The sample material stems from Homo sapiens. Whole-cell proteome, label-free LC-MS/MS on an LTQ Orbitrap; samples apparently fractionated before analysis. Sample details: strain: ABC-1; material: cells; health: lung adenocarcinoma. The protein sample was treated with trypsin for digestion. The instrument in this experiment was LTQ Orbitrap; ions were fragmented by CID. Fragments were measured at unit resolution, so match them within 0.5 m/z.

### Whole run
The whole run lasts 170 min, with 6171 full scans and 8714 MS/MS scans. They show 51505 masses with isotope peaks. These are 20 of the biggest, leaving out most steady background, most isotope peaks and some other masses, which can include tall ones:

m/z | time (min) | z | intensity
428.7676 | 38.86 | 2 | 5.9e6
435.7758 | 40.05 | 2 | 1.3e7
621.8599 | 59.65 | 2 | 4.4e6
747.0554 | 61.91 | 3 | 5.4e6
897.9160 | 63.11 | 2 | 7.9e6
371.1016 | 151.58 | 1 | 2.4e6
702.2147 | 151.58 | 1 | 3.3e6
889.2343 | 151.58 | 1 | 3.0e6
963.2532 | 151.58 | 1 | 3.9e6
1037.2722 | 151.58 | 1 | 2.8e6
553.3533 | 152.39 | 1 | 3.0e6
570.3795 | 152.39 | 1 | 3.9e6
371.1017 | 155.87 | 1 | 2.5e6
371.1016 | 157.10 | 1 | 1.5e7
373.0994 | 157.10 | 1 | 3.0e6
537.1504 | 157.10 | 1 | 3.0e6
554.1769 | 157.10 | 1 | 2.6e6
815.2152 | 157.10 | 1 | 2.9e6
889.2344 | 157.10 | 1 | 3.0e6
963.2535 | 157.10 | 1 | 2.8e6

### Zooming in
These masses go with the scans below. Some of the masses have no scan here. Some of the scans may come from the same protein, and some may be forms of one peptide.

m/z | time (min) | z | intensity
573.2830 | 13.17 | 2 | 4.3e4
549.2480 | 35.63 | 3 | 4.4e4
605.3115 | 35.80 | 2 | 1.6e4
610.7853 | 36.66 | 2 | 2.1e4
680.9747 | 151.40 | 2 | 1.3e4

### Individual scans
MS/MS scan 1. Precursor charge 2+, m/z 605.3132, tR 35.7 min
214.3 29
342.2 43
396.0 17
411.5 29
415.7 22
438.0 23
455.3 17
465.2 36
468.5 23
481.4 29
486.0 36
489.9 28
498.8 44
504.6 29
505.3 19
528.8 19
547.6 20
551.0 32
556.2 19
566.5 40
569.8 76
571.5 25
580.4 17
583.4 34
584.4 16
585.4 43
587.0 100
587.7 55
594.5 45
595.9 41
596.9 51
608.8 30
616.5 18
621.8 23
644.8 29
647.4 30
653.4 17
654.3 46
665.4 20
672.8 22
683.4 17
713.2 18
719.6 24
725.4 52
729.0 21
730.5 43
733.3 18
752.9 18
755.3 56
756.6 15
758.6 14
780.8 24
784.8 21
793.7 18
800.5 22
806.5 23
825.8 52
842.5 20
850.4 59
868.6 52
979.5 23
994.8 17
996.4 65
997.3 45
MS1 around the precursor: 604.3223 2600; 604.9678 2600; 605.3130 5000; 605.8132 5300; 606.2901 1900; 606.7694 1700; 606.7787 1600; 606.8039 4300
Best hit: NVQLTDAGTYK
How sure: almost certain, 99%
Protein: V-set domain-containing T-cell activation inhibitor 1 (VTCN1, Q7Z7D3)
Peak assignments:
m/z 996.4: y9+
m/z 755.3: y7+
m/z 868.6: y8+
m/z 654.3: y6+
m/z 997.3: y9+ isotope
m/z 498.8: y9++
m/z 342.2: b3+
m/z 556.2: b5+
m/z 455.3: b4+
m/z 653.4: b6-H2O+

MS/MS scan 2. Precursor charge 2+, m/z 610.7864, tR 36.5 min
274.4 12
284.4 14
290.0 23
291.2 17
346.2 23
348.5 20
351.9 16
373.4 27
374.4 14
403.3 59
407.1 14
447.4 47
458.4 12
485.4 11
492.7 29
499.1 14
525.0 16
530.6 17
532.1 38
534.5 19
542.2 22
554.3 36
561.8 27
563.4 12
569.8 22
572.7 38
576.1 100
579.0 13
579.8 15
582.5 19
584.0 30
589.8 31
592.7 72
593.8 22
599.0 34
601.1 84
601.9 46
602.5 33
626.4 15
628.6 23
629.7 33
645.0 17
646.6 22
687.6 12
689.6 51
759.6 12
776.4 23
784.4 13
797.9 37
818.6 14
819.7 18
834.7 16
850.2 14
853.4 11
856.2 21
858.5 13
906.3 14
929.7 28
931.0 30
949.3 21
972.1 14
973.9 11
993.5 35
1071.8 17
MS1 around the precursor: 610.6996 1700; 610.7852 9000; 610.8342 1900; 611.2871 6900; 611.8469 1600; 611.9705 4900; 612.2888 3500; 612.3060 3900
Best hit: none found

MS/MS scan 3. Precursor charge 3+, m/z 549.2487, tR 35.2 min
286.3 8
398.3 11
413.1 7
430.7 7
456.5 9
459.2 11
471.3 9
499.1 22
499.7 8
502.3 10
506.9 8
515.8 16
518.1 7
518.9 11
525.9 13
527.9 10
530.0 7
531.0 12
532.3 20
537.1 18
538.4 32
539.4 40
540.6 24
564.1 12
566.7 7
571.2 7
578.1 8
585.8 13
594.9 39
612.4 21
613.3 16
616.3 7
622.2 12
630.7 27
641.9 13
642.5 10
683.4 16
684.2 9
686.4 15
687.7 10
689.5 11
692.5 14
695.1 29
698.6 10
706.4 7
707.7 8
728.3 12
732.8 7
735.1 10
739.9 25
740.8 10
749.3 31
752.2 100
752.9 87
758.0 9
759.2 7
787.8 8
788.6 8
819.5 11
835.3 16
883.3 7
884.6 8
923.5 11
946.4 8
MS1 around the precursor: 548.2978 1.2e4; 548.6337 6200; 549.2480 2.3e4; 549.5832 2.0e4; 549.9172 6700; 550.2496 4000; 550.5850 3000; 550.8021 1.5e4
Best hit: AADEALNAMTSN[Deamidated]GSHR
How sure: more likely than not, 75%
Other contenders: AADEALN[Deamidated]AMTSNGSHR - less likely, 20%
The site of the modification is ambiguous.
Protein: Stromal interaction molecule 1 (STIM1, Q13586)
Peak assignments (best match):
m/z 752.2: y14++
m/z 594.9: y11++
m/z 538.4: y10++ or b11++
m/z 695.1: y13++
m/z 630.7: y12++
m/z 286.3: y5++ or b6++
m/z 787.8: y15++

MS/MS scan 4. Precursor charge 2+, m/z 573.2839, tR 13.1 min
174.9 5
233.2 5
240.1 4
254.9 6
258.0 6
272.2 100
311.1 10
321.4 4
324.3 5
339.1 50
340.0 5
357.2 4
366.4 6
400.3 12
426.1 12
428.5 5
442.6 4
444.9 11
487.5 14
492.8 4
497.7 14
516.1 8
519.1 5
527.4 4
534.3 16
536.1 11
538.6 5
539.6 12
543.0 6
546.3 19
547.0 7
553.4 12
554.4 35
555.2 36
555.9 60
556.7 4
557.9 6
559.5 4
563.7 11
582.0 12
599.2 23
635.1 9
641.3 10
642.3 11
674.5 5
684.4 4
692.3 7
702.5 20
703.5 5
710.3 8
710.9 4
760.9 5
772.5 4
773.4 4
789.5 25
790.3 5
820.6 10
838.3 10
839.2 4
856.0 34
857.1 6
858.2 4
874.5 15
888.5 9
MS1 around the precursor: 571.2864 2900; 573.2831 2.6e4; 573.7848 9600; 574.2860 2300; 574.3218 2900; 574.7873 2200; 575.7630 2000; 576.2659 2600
Best hit: EQVSQSSQPR
How sure: almost certain, 99%
Protein: Specifically androgen-regulated gene protein (SARG, Q9BW04)
Peak assignments:
m/z 272.2: y2+
m/z 339.1: b3-H2O+
m/z 554.4: b5-H2O+
m/z 789.5: y7+
m/z 702.5: y6+
m/z 874.5: b8+
m/z 487.5: y4+
m/z 400.3: y3+
m/z 444.9: y8++
m/z 642.3: b6-NH3+
m/z 888.5: y8+
m/z 703.5: y6+ isotope
m/z 240.1: b2-H2O+
m/z 772.5: y7-NH3+
m/z 357.2: b3+
m/z 684.4: y6-H2O+

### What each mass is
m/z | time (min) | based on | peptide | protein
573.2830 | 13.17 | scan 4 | EQVSQSSQPR | SARG
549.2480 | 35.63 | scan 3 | AADEALNAMTSN[Deamidated]GSHR (site uncertain) | STIM1
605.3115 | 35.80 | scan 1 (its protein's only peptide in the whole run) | NVQLTDAGTYK | VTCN1 (rests on one peptide)
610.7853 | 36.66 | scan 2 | unknown | -
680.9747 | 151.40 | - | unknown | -